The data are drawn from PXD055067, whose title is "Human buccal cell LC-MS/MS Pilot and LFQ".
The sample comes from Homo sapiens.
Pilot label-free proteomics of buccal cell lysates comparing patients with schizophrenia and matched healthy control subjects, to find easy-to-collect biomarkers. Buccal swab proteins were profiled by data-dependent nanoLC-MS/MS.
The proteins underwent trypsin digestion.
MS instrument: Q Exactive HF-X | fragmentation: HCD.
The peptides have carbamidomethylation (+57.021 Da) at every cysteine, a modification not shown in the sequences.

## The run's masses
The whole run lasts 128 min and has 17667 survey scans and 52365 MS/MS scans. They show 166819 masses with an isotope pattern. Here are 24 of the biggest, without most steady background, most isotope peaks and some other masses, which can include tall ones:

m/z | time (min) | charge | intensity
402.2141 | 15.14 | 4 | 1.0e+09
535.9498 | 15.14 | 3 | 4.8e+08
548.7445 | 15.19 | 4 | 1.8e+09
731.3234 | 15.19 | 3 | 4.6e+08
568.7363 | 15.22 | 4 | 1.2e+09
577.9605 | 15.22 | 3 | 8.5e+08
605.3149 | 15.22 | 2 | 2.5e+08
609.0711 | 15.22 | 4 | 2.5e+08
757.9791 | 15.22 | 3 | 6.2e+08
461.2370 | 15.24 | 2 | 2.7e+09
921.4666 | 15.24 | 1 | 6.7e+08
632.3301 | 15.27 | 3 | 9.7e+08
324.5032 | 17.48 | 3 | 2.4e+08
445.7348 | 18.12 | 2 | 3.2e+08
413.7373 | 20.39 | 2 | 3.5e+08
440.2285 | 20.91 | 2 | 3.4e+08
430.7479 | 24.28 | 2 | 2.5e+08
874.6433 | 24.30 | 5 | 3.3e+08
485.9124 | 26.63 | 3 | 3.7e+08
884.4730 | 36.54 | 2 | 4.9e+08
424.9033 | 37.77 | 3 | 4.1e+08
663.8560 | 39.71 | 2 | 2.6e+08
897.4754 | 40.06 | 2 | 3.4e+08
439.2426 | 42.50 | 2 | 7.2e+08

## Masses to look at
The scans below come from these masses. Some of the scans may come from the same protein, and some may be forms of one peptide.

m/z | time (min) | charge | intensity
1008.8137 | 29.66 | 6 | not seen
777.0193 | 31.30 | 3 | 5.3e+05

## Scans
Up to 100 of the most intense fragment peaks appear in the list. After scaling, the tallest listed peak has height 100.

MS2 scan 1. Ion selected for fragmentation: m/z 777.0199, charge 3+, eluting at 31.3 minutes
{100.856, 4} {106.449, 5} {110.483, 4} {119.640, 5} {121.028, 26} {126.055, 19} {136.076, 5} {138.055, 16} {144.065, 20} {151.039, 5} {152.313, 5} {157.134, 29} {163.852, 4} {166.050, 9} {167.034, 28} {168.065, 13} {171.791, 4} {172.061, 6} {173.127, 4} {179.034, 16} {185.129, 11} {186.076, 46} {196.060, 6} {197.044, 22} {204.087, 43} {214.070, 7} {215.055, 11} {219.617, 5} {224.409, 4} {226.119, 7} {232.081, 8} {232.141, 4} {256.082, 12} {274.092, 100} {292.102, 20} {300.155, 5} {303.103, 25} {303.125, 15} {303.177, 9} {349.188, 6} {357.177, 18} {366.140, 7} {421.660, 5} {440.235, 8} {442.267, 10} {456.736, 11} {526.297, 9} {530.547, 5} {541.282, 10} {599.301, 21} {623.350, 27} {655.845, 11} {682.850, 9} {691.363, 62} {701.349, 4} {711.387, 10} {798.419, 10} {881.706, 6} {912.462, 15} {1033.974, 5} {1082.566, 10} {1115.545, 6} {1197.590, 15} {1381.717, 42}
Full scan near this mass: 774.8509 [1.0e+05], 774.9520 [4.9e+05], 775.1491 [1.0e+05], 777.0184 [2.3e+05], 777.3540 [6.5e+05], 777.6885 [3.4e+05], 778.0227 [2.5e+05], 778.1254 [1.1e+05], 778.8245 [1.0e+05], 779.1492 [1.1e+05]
Match: ALDGINSGITHAGR with O-linked sugar of composition HexNAc1Hex1NeuAc2 (+947.323 Da); the site is not settled
Confidence: 90%
Protein: Suprabasin (SBSN, Q6UWP8)
Fragment matches: 232.141 (y2) | 303.177 (y3) | 440.235 (y4) | 541.282 (y5) | 711.387 (y7) | 798.419 (y8) | 912.462 (y9) | 456.736 (y9^2+) | 1082.566 (y11) | 1197.590 (y12) | 599.301 (y12^2+) | 655.845 (y13^2+) | 185.129 (b2) | 300.155 (b3) | 357.177 (b4) | 157.134 (a2) | 138.055 (oxonium HexNAc fragment) | 144.065 (oxonium HexNAc fragment) | 168.065 (oxonium HexNAc-2H2O) | 186.076 (oxonium HexNAc-H2O) | 204.087 (oxonium HexNAc) | 274.092 (oxonium NeuAc-H2O) | 292.102 (oxonium NeuAc) | 366.140 (oxonium HexHexNAc) | 691.363 (Y0^2+) | 1381.717 (Y0)

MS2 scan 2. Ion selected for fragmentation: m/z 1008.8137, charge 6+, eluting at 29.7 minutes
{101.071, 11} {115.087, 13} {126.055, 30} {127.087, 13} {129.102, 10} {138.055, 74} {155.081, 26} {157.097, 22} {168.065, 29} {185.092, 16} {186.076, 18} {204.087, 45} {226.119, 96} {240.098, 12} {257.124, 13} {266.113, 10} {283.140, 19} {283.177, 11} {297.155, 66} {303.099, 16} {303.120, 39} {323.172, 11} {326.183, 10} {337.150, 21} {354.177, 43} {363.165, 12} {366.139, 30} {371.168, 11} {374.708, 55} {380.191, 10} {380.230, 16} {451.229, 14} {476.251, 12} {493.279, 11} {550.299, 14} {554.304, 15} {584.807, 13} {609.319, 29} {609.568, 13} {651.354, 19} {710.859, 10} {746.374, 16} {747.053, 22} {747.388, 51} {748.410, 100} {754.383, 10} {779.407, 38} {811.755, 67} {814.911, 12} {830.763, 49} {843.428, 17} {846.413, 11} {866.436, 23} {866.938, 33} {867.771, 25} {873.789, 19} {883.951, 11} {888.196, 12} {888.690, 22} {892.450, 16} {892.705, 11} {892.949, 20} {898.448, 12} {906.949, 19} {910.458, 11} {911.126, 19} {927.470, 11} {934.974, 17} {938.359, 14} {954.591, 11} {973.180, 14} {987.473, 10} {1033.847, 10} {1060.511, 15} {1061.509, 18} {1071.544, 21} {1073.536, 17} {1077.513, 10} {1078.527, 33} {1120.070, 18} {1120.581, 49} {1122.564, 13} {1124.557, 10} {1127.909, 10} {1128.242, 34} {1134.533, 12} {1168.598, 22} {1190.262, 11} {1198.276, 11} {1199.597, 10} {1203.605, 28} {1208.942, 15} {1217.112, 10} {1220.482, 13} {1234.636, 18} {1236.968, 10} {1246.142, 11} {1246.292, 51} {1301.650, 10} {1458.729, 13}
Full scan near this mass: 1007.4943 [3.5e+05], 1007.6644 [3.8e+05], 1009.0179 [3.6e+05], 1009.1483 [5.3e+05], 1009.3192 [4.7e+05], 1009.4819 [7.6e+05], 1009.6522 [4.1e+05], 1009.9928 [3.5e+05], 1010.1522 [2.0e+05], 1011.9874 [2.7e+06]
Match: unassigned

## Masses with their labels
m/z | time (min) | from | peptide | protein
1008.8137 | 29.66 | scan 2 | unassigned | -
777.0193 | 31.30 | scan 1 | ALDGINSGITHAGR and O-linked sugar of composition HexNAc1Hex1NeuAc2 (+947.323 Da), position not fixed by the fragments | SBSN